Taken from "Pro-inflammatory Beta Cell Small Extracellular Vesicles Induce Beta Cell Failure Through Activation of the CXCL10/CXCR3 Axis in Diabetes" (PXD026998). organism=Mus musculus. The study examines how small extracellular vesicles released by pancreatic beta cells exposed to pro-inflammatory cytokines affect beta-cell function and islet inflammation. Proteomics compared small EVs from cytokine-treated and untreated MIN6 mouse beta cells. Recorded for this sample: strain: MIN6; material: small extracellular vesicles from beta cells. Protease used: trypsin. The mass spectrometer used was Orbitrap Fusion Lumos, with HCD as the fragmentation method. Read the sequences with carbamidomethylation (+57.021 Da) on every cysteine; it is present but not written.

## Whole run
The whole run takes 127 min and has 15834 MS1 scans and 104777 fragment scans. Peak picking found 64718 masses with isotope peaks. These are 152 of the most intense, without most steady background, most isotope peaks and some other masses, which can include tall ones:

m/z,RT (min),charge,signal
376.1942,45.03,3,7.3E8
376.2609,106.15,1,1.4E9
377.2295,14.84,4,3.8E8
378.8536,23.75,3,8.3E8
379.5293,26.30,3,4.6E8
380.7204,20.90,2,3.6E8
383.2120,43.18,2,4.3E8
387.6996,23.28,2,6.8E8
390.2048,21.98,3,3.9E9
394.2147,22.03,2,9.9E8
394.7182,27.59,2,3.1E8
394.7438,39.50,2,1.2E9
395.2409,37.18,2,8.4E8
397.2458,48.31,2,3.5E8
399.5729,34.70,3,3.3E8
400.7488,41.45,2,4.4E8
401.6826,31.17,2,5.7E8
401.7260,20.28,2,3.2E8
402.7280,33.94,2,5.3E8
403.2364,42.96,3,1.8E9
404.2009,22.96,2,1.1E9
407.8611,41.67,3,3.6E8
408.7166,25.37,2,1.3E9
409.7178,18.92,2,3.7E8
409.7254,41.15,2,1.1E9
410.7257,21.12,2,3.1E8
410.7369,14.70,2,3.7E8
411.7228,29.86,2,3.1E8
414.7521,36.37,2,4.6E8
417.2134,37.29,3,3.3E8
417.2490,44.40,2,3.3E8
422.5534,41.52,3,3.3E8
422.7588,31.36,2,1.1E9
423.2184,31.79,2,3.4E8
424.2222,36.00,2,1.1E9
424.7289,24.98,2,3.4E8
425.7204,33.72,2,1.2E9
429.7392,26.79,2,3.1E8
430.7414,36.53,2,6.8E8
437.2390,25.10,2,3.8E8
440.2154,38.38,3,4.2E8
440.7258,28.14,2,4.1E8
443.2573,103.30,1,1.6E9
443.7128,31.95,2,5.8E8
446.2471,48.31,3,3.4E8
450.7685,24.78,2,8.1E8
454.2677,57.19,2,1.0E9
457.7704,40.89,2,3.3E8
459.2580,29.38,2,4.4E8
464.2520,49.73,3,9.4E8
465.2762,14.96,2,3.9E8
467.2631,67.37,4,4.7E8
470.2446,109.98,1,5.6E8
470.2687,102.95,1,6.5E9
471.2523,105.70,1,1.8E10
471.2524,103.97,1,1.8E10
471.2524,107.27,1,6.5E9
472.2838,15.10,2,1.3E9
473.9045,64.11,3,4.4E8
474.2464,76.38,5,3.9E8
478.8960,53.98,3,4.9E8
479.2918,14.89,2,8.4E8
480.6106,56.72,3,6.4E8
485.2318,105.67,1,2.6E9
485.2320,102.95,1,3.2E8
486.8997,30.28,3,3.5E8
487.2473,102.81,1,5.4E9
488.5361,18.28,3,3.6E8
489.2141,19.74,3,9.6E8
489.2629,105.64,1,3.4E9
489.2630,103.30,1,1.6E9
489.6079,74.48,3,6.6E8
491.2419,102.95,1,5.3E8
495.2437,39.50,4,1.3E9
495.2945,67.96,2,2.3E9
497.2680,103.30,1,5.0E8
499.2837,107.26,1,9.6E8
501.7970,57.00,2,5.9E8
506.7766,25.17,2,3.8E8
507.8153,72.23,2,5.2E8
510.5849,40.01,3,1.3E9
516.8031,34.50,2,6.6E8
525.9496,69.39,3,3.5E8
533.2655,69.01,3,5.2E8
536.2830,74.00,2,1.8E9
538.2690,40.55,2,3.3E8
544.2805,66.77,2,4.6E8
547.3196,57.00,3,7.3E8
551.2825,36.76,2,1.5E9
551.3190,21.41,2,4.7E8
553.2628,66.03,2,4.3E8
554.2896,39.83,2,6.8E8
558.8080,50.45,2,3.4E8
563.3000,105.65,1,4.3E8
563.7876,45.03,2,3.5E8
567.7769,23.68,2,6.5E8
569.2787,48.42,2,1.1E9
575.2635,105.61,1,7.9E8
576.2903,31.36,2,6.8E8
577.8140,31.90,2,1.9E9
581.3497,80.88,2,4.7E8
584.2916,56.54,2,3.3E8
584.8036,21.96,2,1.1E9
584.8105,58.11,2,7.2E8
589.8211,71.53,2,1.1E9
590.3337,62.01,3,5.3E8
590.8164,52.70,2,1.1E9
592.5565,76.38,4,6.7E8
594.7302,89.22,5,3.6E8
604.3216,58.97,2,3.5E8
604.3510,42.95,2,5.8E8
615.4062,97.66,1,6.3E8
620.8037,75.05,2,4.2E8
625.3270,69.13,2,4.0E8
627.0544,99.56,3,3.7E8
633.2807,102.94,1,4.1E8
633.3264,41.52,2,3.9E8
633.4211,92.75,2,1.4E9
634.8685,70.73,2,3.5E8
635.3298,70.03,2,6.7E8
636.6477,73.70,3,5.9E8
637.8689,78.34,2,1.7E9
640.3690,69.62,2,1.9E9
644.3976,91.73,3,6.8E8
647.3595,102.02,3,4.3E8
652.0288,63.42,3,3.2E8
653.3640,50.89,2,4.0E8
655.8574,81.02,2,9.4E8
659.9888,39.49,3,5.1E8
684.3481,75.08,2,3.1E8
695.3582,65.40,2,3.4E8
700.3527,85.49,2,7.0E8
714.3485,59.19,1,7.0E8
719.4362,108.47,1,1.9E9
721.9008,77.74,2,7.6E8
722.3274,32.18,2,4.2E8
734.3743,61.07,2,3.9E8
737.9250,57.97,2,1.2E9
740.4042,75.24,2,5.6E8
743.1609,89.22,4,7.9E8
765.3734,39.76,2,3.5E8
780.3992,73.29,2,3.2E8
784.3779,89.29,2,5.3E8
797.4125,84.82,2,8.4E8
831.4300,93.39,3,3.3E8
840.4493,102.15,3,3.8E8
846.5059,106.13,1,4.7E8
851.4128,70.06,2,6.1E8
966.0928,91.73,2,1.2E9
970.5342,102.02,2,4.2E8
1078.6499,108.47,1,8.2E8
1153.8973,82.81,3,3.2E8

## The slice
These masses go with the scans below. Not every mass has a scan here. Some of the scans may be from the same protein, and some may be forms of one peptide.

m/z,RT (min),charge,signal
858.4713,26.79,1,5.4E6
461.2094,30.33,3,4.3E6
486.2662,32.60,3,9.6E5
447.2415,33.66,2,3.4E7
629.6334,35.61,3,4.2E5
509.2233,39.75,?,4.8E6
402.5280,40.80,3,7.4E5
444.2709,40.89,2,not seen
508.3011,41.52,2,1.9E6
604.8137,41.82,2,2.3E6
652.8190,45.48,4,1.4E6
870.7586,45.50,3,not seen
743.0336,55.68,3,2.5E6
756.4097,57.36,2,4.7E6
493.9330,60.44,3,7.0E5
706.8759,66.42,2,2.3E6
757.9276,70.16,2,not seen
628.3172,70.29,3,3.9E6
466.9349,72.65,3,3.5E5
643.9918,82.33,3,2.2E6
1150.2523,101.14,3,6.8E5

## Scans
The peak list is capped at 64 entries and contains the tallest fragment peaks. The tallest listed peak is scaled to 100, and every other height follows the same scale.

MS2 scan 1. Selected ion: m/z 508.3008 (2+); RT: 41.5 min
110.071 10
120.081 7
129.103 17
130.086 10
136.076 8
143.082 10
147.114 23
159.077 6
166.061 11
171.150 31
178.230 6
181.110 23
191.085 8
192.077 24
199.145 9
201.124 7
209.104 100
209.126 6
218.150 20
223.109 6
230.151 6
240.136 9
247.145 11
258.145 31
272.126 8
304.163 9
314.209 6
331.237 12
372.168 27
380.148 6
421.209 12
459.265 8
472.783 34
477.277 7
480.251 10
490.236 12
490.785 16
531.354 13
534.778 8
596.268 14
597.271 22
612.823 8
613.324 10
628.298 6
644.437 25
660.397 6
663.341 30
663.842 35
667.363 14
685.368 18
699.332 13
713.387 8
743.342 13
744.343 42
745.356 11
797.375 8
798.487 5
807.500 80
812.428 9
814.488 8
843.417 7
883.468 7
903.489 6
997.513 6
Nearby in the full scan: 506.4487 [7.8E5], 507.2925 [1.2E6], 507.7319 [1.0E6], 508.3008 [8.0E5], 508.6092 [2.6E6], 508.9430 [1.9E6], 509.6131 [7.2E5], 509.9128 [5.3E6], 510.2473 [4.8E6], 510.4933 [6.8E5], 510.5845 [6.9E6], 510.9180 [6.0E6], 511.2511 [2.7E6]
Putative IDs:
* AHYITVIAK, 99%
From: Cadherin-related family member 1 (Cdhr1, Q8VHP6)
Peak labels: 110.071 imm H; 129.103 y1-H2O+; 130.086 y1-NH3+; 136.076 imm Y; 147.114 y1+; 181.110 a2+; 201.124 y2-NH3+; 209.104 b2+; 218.150 y2+; 314.209 y3-NH3+; 331.237 y3+; 372.168 b3+; 472.783 y8++; 531.354 y5+; 644.437 y6+; 667.363 b6-H2O+; 685.368 b6+; 807.500 y7+

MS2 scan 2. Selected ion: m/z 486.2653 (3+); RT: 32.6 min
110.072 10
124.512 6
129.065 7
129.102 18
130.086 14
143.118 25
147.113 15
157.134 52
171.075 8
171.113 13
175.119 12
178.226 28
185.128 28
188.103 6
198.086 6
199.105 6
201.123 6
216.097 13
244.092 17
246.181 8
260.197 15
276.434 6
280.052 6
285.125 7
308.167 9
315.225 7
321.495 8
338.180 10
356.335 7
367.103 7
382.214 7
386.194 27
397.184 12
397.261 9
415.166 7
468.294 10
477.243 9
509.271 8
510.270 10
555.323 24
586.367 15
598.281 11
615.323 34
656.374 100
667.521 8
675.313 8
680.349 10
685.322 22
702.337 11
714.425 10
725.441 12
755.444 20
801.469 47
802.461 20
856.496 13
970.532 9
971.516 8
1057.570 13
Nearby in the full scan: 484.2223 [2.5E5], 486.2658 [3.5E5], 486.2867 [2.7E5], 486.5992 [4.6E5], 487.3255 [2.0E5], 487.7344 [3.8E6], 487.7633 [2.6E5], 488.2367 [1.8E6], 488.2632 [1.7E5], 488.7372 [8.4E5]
Putative IDs:
* LANTSNTVTSAHIK, 99%
From: Mineralization regulator ANKH (Ankh, Q9JHZ2)
Peak labels: 110.072 imm H; 129.102 y1-H2O+; 130.086 y1-NH3+; 147.113 y1+; 157.134 a2+; 185.128 b2+; 188.103 int. NT-CO; 198.086 int. NT-H2O; 201.123 int. TV; 216.097 int. NT; 260.197 y2+; 382.214 b4-H2O+; 397.184 int. TSAH; 397.261 y3+; 468.294 y4+; 555.323 y5+; 656.374 y6+; 685.322 b7-NH3+; 702.337 b7+; 755.444 y7+; 856.496 y8+; 970.532 y9+; 1057.570 y10+

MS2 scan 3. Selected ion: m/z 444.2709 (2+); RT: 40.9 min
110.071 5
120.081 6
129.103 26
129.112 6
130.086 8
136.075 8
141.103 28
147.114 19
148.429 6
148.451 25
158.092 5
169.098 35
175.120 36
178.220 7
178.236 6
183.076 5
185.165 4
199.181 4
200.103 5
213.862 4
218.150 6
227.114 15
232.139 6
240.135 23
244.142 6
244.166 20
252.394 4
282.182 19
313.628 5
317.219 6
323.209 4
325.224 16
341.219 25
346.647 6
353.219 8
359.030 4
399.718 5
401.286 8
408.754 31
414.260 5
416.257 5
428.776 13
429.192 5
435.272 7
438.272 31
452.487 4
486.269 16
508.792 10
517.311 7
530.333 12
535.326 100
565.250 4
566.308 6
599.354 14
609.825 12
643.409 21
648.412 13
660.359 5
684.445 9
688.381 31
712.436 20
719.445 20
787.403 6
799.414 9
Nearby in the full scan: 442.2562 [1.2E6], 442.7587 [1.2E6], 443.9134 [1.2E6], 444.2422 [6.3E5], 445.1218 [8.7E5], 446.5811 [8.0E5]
Putative IDs:
* APALPPPPK, 99%
From: Cadherin-related family member 1 (Cdhr1, Q8VHP6)
Peak labels: 129.103 y1-H2O+; 130.086 y1-NH3+; 141.103 a2+; 147.114 y1+; 169.098 b2+; 240.135 b3+; 244.166 y2+; 282.182 int. PAL; 323.209 y3-H2O+; 325.224 a4+; 341.219 y3+; 353.219 b4+; 408.754 y8++; 435.272 precursor-H2O++; 438.272 y4+; 535.326 y5+; 648.412 y6+; 719.445 y7+

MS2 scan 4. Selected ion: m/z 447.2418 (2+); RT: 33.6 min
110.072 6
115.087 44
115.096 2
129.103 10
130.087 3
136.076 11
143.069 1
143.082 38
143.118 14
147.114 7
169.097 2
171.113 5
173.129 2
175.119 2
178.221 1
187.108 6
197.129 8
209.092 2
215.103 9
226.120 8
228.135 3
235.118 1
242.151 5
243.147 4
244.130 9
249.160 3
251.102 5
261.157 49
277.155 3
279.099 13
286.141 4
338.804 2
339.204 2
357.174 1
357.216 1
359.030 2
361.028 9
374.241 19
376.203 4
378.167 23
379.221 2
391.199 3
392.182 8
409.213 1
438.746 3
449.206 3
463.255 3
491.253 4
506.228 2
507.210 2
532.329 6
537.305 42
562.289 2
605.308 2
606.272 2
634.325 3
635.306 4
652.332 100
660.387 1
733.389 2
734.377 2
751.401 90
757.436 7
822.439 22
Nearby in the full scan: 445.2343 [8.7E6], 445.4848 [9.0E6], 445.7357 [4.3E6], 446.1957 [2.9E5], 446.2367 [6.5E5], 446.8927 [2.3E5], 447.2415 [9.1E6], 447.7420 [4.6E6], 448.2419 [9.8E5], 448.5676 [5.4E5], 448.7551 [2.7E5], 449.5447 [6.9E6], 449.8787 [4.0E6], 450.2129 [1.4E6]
Putative IDs:
* AAVDYINK, 99%
Peak labels: 115.087 a2+; 129.103 y1-H2O+; 130.087 y1-NH3+; 136.076 imm Y; 143.082 b2+; 143.118 int. AV-CO; 147.114 y1+; 171.113 int. AV; 187.108 int. VD-CO; 215.103 int. VD; 228.135 int. IN; 242.151 b3+; 243.147 y2-H2O+; 244.130 y2-NH3+; 249.160 int. YI-CO; 251.102 int. DY-CO; 261.157 y2+; 277.155 int. YI; 279.099 int. DY; 286.141 int. AVD; 357.174 b4+; 357.216 y3-NH3+; 374.241 y3+; 376.203 y6++; 378.167 int. VDY; 391.199 int. YIN; 392.182 int. DYI; 449.206 int. AVDY; 491.253 int. VDYI; 506.228 int. DYIN; 537.305 y4+; 634.325 y5-H2O+; 635.306 y5-NH3+; 652.332 y5+; 733.389 y6-H2O+; 734.377 y6-NH3+; 751.401 y6+; 822.439 y7+

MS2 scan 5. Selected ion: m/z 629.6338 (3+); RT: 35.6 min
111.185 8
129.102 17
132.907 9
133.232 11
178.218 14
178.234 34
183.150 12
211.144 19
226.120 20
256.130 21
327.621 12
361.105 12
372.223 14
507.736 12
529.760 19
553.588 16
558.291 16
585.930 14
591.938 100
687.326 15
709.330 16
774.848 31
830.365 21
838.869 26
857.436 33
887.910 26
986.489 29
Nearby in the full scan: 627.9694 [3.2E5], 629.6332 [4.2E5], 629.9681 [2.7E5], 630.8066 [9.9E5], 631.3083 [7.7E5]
Putative IDs:
* LPQMETEGADEGKEPQK, 90%
From: E3 ubiquitin-protein ligase UBR4 (Ubr4, A2AN08)
Peak labels: 129.102 y1-H2O+; 183.150 a2+; 211.144 b2+; 372.223 y3+; 529.760 y10++; 591.938 y16+++; 709.330 y13++; 774.848 y14++; 830.365 y15-NH3++; 838.869 y15++

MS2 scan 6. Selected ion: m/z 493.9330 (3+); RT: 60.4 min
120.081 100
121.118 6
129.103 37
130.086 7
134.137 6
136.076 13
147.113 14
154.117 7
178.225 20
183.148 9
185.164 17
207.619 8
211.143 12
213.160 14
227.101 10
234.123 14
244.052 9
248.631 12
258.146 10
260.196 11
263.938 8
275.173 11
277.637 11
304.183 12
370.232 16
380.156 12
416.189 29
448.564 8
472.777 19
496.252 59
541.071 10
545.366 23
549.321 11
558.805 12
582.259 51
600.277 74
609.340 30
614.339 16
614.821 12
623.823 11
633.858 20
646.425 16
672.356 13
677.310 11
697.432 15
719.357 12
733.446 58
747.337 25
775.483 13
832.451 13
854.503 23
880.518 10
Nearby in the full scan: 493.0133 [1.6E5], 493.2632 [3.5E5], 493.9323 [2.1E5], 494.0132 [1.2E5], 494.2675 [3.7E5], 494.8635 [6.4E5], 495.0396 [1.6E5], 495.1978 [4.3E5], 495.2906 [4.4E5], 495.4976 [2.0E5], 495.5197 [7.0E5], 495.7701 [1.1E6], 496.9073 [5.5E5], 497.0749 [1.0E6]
Putative IDs:
* DRGSPSFSTTALLK, 99%
From: Cadherin-related family member 1 (Cdhr1, Q8VHP6)
Peak labels: 120.081 imm F; 129.103 y1-H2O+; 130.086 y1-NH3+; 147.113 y1+; 260.196 y2+; 416.189 b4+; 545.366 y5+; 582.259 b6-H2O+; 600.277 b6+; 646.425 y6+; 733.446 y7+; 747.337 b7+; 880.518 y8+

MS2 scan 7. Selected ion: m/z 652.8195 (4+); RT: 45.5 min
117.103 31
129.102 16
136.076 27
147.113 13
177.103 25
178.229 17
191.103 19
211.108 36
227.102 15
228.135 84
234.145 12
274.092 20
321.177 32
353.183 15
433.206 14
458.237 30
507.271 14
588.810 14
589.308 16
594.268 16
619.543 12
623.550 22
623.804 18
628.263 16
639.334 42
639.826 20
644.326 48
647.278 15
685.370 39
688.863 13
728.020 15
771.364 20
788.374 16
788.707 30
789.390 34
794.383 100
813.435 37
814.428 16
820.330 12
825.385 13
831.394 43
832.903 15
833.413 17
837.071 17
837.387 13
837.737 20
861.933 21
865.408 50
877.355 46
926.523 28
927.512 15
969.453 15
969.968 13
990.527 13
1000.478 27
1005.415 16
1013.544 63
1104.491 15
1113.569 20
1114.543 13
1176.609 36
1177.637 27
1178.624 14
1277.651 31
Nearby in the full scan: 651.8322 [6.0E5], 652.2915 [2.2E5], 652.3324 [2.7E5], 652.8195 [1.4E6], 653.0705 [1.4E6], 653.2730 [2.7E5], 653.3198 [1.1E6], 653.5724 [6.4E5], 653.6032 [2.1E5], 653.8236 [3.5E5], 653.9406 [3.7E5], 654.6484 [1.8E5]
Putative IDs:
* VQAEDKDTGSGGSVTYSLQNLHSSK, 99%
From: Cadherin-related family member 1 (Cdhr1, Q8VHP6)
Peak labels: 129.102 y1-H2O+; 136.076 imm Y; 147.113 y1+; 211.108 b2-NH3+; 228.135 b2+; 234.145 y2+; 321.177 y3+; 458.237 y4+; 507.271 y9++; 588.810 y10++; 589.308 y10++ iso1; 639.334 y11++; 685.370 y6+; 688.863 y12++; 789.390 y15++; 794.383 y23+++; 813.435 y7+; 832.903 y16++; 837.071 y24+++; 926.523 y8+; 969.453 y19++; 1013.544 y9+; 1176.609 y10+; 1277.651 y11+

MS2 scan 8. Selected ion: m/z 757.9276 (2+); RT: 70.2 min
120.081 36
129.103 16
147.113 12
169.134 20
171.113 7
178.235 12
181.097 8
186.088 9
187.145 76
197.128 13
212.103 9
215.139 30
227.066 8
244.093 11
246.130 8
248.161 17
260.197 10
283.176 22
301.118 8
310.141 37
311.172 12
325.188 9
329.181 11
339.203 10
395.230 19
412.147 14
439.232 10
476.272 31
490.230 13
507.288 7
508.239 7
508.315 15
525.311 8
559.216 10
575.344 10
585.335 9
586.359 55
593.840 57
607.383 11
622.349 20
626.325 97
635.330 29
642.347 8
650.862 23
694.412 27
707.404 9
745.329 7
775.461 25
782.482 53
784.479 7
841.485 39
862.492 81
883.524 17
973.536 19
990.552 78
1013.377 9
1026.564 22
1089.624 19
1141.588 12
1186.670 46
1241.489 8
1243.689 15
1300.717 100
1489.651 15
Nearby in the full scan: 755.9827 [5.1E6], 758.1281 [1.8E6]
Putative IDs:
* TLGGPVQSSLVSELK, 99%
From: Cadherin-related family member 1 (Cdhr1, Q8VHP6)
Peak labels: 129.103 y1-H2O+; 147.113 y1+; 171.113 int. LG; 187.145 a2+; 197.128 b2-H2O+; 212.103 int. GGP; 215.139 b2+; 260.197 y2+; 311.172 b4-H2O+; 325.188 int. PVQ; 329.181 b4+; 476.272 y4+; 507.288 b6-H2O+; 525.311 b6+; 575.344 y5+; 585.335 y11-NH3++; 593.840 y11++; 622.349 y12++; 642.347 y13-NH3++; 650.862 y13++; 707.404 y14++; 775.461 y7+; 862.492 y8+; 973.536 y9-NH3+; 990.552 y9+; 1089.624 y10+; 1186.670 y11+; 1243.689 y12+; 1300.717 y13+

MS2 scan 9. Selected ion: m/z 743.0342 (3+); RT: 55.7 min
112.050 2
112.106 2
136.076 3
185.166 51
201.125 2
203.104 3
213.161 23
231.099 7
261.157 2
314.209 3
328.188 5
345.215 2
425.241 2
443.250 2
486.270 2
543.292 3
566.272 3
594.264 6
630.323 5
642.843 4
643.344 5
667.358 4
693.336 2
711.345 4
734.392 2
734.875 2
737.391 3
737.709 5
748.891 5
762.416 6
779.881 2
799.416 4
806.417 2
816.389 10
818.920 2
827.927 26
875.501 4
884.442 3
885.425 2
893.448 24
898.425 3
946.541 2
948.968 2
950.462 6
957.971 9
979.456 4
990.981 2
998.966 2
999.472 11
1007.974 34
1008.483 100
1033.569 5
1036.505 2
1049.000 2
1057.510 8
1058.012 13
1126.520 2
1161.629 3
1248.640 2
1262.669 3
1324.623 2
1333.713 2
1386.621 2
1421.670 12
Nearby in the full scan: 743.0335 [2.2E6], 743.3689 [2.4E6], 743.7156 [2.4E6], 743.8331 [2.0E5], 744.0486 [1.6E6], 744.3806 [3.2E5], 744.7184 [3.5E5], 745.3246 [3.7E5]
Putative IDs:
* IVDLNNHPPTFYGESGPQNK, 99%
From: Cadherin-related family member 1 (Cdhr1, Q8VHP6)
Peak labels: 136.076 imm Y; 185.166 a2+; 213.161 b2+; 261.157 y2+; 328.188 b3+; 486.270 y4+; 543.292 y5+; 630.323 y6+; 711.345 y13++; 734.875 b13++; 779.881 y14++; 806.417 b7+; 816.389 y8+; 950.462 y17++; 979.456 y9+; 998.966 y18-H2O++; 999.472 y18-NH3++; 1007.974 y18++; 1049.000 y19-NH3++; 1057.510 y19++; 1058.012 y19++ iso1; 1126.520 y10+; 1248.640 b11+; 1324.623 y12+; 1421.670 y13+

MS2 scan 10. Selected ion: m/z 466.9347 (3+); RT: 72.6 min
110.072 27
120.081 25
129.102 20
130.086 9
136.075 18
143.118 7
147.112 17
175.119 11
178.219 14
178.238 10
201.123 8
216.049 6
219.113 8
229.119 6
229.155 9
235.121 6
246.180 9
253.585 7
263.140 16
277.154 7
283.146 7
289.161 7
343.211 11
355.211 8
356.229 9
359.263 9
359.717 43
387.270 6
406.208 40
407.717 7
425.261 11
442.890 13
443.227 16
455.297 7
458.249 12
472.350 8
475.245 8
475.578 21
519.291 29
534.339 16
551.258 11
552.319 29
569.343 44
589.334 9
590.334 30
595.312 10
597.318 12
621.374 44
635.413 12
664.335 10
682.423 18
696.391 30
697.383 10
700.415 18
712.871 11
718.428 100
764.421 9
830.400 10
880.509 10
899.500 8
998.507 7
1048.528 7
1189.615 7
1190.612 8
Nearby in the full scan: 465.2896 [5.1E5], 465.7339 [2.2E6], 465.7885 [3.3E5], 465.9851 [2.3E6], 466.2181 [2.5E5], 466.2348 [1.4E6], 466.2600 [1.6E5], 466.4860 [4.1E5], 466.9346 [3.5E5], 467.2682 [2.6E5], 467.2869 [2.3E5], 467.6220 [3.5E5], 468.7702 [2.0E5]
Putative IDs:
* LHGFAAVLAIGSSR, 90%
From: E3 ubiquitin-protein ligase UBR4 (Ubr4, A2AN08)
Peak labels: 110.072 imm H; 120.081 imm F; 175.119 y1+; 343.211 y7-H2O++; 406.208 y4+; 519.291 y5+; 590.334 y6+; 597.318 b6+; 696.391 b7+; 880.509 b9+
Further peaks fit a co-eluting peptide: KQVVNIPSFIVR/3 at m/z 467.29, with 356.229 b3+; 569.343 b5+; 621.374 y5+; 718.428 y6+

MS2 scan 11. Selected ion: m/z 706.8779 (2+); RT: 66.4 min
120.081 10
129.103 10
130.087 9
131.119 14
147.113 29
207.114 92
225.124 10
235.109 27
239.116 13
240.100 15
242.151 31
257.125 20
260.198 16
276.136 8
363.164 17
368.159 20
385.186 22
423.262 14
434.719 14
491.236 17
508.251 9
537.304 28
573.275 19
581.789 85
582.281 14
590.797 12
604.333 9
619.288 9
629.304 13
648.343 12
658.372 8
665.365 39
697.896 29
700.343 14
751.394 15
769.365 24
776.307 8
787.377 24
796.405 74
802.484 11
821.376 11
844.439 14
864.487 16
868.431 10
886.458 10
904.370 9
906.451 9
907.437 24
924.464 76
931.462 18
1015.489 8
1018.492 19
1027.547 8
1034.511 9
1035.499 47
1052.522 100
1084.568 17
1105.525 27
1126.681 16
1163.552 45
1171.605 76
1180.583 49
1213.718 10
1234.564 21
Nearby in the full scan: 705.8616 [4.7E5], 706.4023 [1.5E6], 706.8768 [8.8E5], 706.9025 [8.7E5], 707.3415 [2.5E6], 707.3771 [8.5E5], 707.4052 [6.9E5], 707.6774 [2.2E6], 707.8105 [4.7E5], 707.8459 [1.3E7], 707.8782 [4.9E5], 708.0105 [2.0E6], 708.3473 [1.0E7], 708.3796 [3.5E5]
Putative IDs:
* LQSGYLFIQTDK, 99%
Peak labels: 120.081 imm F; 129.103 y1-H2O+; 130.087 y1-NH3+; 147.113 y1+; 225.124 b2-NH3+; 242.151 b2+; 604.333 y5+; 864.487 y7+; 1027.547 y8+; 1084.568 y9+; 1171.605 y10+

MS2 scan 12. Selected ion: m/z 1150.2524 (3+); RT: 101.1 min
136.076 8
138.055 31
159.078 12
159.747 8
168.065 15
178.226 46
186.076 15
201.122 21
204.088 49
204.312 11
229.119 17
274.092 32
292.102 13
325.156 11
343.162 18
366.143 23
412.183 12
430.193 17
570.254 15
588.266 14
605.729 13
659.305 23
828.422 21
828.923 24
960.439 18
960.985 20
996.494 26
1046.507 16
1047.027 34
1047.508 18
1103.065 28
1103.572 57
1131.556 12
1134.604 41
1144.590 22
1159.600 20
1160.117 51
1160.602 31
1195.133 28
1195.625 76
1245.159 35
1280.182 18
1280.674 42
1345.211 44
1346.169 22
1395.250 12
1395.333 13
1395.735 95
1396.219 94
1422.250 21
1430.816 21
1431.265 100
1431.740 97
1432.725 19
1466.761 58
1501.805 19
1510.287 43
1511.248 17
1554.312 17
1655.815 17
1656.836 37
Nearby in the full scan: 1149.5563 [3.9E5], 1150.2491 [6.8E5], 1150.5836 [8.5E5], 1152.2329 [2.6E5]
Putative IDs: unidentified

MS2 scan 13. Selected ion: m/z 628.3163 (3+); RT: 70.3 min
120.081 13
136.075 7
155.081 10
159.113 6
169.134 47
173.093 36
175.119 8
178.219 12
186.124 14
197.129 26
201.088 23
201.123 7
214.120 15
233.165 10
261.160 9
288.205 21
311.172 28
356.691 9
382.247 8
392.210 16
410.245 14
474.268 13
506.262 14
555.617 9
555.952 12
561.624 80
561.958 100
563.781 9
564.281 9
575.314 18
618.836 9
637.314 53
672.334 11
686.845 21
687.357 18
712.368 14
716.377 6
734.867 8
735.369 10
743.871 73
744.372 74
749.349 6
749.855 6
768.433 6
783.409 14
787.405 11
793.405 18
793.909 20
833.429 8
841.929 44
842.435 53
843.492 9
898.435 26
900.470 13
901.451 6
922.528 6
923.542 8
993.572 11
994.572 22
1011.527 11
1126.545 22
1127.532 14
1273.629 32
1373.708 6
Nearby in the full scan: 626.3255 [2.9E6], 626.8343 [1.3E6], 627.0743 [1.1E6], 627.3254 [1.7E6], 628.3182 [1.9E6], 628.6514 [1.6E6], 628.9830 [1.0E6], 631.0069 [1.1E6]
Putative IDs:
* AEPVNVFDIDAHTGEIR, 99%
From: Cadherin-related family member 1 (Cdhr1, Q8VHP6)
Peak labels: 120.081 imm F; 169.134 int. PV-CO; 173.093 a2+; 175.119 y1+; 186.124 int. VN-CO; 197.129 int. PV; 201.088 b2+; 214.120 int. VN; 288.205 y2+; 311.172 int. PVN; 356.691 y6++; 392.210 y7++; 474.268 y4+; 506.262 y9++; 561.624 y15+++; 561.958 y15+++ iso1; 563.781 y10++; 564.281 y10++ iso1; 575.314 y5+; 637.314 y11++; 672.334 int. PVNVFD; 686.845 y12++; 712.368 y6+; 734.867 y13-H2O++; 735.369 y13-H2O++ iso1; 743.871 y13++; 744.372 y13++ iso1; 783.409 y7+; 793.405 y14++; 793.909 y14++ iso1; 833.429 y15-NH3++; 841.929 y15++; 842.435 y15++ iso1; 898.435 y8+; 1011.527 y9+; 1126.545 y10+; 1273.629 y11+

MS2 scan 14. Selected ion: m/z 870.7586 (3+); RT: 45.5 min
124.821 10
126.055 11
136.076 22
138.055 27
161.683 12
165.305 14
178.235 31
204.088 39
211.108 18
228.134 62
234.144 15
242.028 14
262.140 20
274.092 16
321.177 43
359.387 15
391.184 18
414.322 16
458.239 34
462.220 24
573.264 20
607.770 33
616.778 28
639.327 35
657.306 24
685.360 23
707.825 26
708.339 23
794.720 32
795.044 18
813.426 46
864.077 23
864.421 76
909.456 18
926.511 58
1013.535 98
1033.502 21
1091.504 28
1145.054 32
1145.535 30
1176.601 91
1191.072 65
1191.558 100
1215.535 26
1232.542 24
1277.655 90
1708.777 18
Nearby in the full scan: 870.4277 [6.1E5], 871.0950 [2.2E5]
Putative IDs:
* VQAEDKDTGSGGSVTYSLQNLHSSK as its M+2 isotope, 99%
From: Cadherin-related family member 1 (Cdhr1, Q8VHP6)
Peak labels: 136.076 imm Y; 211.108 b2-NH3+; 228.134 b2+; 234.144 y2+; 321.177 y3+; 458.239 y4+; 573.264 b12++; 607.770 b13-H2O++; 616.778 b13++; 639.327 y11++; 657.306 b14-H2O++; 685.360 y6+; 707.825 b15-H2O++; 813.426 y7+; 864.077 precursor-H2O+++; 864.421 precursor-NH3+++; 926.511 y8+; 1013.535 y9+; 1033.502 y20++; 1176.601 y10+; 1191.072 y23++; 1215.535 b13-NH3+; 1232.542 b13+; 1277.655 y11+

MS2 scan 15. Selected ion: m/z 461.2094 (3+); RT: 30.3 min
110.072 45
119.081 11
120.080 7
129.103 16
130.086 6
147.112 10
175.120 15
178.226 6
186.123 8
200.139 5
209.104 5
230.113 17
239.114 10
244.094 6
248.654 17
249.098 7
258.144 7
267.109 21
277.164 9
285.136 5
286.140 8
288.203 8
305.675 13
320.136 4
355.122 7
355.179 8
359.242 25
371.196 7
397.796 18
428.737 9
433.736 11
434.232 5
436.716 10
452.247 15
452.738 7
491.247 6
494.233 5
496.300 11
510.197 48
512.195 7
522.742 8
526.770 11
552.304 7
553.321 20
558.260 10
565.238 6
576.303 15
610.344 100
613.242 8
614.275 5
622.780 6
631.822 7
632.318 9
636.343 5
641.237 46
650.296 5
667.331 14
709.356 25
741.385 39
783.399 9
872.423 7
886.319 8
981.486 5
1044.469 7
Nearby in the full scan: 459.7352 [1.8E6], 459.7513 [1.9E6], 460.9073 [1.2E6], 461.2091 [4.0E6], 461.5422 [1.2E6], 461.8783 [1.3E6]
Putative IDs:
* HEAGDMMGGHAIR, 99%
From: Cathepsin B (Ctsb, P10605)
Peak labels: 110.072 imm H; 175.120 y1+; 209.104 int. HA; 239.114 a2+; 244.094 int. AGD; 248.654 y4++; 249.098 b2-H2O+; 267.109 b2+; 277.164 y5++; 288.203 y2+; 305.675 y6++; 320.136 b3-H2O+; 359.242 y3+; 371.196 y7++; 436.716 y8++; 494.233 y9++; 496.300 y4+; 510.197 b5+; 512.195 b10++; 522.742 y10++; 553.321 y5+; 558.260 y11++; 610.344 y6+; 613.242 a6+; 614.275 y12-NH3++; 622.780 y12++; 641.237 b6+; 741.385 y7+; 872.423 y8+; 886.319 b9+; 1044.469 y10+

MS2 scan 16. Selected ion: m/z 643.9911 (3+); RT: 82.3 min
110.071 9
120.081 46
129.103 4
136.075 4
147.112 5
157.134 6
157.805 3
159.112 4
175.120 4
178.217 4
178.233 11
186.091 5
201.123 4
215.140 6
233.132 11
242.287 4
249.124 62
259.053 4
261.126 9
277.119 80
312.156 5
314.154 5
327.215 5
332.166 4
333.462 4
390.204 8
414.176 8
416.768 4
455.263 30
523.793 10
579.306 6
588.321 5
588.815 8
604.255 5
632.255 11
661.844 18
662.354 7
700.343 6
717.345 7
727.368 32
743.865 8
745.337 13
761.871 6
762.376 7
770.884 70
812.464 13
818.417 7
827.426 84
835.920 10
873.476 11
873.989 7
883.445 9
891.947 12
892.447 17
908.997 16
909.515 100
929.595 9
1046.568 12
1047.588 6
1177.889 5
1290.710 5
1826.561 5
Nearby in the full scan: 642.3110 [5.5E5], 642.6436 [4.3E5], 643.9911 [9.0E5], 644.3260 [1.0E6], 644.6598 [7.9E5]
Putative IDs:
* FELSMFEHPPQGEILR, 99%
From: Cadherin-related family member 1 (Cdhr1, Q8VHP6)
Peak labels: 110.071 imm H; 120.081 imm F; 175.120 y1+; 201.123 int. LS; 249.124 a2+; 277.119 b2+; 314.154 int. LSM-H2O; 332.166 int. LSM; 390.204 b3+; 414.176 int. FEH; 455.263 y8++; 523.793 y9++; 579.306 y10-H2O++; 661.844 y11++; 727.368 y12++; 761.871 y13-H2O++; 762.376 y13-NH3++; 770.884 y13++; 812.464 y7+; 818.417 y14-H2O++; 827.426 y14++; 891.947 y15++; 892.447 y15++ iso1; 909.515 y8+; 1046.568 y9+

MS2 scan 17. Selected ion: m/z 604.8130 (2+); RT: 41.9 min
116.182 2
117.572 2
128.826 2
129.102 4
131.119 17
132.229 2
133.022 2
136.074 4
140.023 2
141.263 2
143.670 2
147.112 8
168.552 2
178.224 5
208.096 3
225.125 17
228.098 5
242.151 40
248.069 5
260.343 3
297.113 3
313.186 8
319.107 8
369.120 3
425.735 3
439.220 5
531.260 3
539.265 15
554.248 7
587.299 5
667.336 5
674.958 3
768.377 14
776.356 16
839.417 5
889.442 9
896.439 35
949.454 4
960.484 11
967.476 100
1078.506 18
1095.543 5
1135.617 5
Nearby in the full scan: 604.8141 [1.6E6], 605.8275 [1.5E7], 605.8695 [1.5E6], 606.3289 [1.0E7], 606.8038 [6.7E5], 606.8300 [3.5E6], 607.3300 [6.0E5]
Putative IDs:
* LQAGATLDYEK, 99%
From: Cadherin-related family member 1 (Cdhr1, Q8VHP6)
Peak labels: 129.102 y1-H2O+; 136.074 imm Y; 147.112 y1+; 225.125 b2-NH3+; 242.151 b2+; 313.186 b3+; 439.220 y3+; 539.265 y10-H2O++; 554.248 y4+; 667.336 y5+; 768.377 y6+; 839.417 y7+; 896.439 y8+; 967.476 y9+; 1078.506 y10-NH3+; 1095.543 y10+

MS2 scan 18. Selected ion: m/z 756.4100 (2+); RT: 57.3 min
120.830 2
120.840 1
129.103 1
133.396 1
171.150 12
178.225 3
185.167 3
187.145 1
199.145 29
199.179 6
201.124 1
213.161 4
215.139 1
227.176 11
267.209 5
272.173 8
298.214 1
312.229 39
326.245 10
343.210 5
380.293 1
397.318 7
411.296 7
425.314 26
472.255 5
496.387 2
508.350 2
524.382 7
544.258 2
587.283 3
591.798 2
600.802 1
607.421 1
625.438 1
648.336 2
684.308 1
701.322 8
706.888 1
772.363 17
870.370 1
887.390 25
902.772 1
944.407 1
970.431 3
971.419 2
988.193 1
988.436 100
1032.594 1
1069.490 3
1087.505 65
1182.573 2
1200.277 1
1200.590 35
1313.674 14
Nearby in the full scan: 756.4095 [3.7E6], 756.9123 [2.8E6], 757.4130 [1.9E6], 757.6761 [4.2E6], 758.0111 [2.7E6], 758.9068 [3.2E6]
Putative IDs:
* VVILVTDANDEAPR, 99%
From: Cadherin-related family member 1 (Cdhr1, Q8VHP6)
Peak labels: 171.150 a2+; 185.167 int. VI-CO; 199.145 b2+; 199.179 int. IL-CO; 201.124 int. VT; 213.161 int. VI; 227.176 int. IL; 272.173 y2+; 312.229 b3+; 326.245 int. VIL; 343.210 y3+; 397.318 a4+; 425.314 b4+; 472.255 y4+; 496.387 a5+; 524.382 b5+; 544.258 y10++; 587.283 y5+; 591.798 y11-H2O++; 600.802 y11++; 607.421 b6-H2O+; 648.336 y12-H2O++; 701.322 y6+; 772.363 y7+; 870.370 y8-NH3+; 887.390 y8+; 970.431 y9-H2O+; 988.436 y9+; 1069.490 y10-H2O+; 1087.505 y10+; 1182.573 y11-H2O+; 1200.590 y11+; 1313.674 y12+

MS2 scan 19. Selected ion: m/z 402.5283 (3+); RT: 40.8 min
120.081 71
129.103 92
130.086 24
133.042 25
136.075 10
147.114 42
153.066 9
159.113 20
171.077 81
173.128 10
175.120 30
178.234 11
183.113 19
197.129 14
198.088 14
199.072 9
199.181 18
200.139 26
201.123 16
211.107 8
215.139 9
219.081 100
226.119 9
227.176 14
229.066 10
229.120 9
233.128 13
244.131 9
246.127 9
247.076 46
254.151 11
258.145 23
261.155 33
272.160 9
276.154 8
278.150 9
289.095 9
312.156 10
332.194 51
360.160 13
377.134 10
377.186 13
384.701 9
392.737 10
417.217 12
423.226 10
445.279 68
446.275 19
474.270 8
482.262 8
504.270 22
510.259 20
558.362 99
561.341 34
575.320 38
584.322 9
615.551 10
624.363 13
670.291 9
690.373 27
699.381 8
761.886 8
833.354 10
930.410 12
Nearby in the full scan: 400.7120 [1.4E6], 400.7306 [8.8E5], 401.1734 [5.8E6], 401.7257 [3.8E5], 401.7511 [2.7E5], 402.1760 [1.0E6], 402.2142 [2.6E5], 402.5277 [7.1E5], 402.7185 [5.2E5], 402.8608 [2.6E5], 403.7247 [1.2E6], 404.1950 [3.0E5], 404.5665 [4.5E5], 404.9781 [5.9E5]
Putative IDs:
* FKPYCSFEK, 99%
From: E3 ubiquitin-protein ligase UBR4 (Ubr4, A2AN08)
Peak labels: 120.081 imm F; 129.103 y1-H2O+; 130.086 y1-NH3+; 133.042 imm C(cam); 136.075 imm Y; 147.114 y1+; 258.145 y2-H2O+; 276.154 y2+; 423.226 y3+; 510.259 y4+; 670.291 y5+; 833.354 y6+
Further peaks fit a co-eluting peptide: DMLLANK/2 at m/z 402.72, with 247.076 b2+; 261.155 y2+; 332.194 y3+; 360.160 b3+; 445.279 y4+; 558.362 y5+

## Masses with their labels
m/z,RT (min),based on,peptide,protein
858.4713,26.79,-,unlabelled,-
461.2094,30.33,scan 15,HEAGDMMGGHAIR,Ctsb
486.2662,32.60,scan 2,LANTSNTVTSAHIK,Ankh
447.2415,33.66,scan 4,AAVDYINK,-
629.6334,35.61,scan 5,LPQMETEGADEGKEPQK,Ubr4
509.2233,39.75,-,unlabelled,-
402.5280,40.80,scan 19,FKPYCSFEK,Ubr4
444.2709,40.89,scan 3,APALPPPPK,Cdhr1
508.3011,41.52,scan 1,AHYITVIAK,Cdhr1
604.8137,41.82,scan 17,LQAGATLDYEK,Cdhr1
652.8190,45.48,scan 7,VQAEDKDTGSGGSVTYSLQNLHSSK,Cdhr1
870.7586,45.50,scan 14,VQAEDKDTGSGGSVTYSLQNLHSSK as its M+2 isotope,Cdhr1
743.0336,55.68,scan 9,IVDLNNHPPTFYGESGPQNK,Cdhr1
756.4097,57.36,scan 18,VVILVTDANDEAPR,Cdhr1
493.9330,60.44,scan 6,DRGSPSFSTTALLK,Cdhr1
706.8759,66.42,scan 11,LQSGYLFIQTDK,-
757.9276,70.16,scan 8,TLGGPVQSSLVSELK,Cdhr1
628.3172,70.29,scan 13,AEPVNVFDIDAHTGEIR,Cdhr1
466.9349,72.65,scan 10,LHGFAAVLAIGSSR,Ubr4
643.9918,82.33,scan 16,FELSMFEHPPQGEILR,Cdhr1
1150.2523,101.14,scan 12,unlabelled,-

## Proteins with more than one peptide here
- Scans 1, 3, 6, 7, 8, 9, 13, 14, 16, 17 and 18: 10 peptides of Cadherin-related family member 1 (Cdhr1, Q8VHP6). These scans cover residues 121-134, 157-181, 193-203, 206-214, 344-379, 615-631, 661-674, 792-800 and 831-845 of its 859 residues.
- Scans 5, 10 and 19: 3 peptides of E3 ubiquitin-protein ligase UBR4 (Ubr4, A2AN08). These scans cover residues 1194-1207, 2594-2610 and 4635-4643 of its 5180 residues.